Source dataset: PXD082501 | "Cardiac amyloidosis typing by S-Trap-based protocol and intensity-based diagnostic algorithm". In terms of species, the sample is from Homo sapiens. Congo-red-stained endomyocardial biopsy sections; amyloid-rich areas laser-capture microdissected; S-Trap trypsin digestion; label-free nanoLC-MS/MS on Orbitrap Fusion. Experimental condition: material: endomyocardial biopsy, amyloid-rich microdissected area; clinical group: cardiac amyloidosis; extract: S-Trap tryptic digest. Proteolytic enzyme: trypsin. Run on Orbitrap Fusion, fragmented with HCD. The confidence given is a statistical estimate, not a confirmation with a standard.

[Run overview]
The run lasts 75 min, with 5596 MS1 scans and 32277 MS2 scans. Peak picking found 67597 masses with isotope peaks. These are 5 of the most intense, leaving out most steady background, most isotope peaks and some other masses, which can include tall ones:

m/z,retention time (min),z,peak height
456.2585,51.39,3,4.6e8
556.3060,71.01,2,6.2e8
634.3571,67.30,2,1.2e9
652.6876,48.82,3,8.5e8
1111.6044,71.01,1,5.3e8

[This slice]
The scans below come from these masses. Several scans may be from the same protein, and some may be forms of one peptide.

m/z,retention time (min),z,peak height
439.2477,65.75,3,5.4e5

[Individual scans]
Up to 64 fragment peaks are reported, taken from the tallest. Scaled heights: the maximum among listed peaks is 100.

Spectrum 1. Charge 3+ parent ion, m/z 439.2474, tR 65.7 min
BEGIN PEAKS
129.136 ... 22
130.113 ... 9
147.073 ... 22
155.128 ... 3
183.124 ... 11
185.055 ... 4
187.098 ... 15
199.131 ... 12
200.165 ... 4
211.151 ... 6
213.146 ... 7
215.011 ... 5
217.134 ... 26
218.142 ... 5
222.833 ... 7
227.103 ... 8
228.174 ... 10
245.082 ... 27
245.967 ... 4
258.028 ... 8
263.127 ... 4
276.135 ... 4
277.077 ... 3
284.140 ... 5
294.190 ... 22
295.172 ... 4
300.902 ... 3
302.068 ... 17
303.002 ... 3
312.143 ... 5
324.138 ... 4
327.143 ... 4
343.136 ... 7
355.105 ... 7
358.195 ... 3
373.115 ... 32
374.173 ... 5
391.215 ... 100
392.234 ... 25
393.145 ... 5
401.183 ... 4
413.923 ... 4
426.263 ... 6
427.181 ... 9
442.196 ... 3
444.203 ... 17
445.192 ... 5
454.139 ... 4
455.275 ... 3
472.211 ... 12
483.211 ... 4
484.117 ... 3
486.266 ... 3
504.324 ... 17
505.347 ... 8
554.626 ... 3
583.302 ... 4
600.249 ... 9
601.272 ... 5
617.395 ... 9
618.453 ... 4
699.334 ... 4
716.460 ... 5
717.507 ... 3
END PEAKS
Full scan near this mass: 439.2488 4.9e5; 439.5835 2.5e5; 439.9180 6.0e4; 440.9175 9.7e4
Marked peaks: {"y2 +FK": 294.190, "y4 +IP": 504.324, "y5 +L": 617.395, "y6 +V": 716.460, "b5": 472.211, "b6 +Q": 600.249, "b7 +V": 699.334}
Rank 1: AGEDVQVLIPFK
Confidence: 90%
Close rivals: none

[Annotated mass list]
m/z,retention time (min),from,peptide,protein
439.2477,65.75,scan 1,AGEDVQVLIPFK,TTN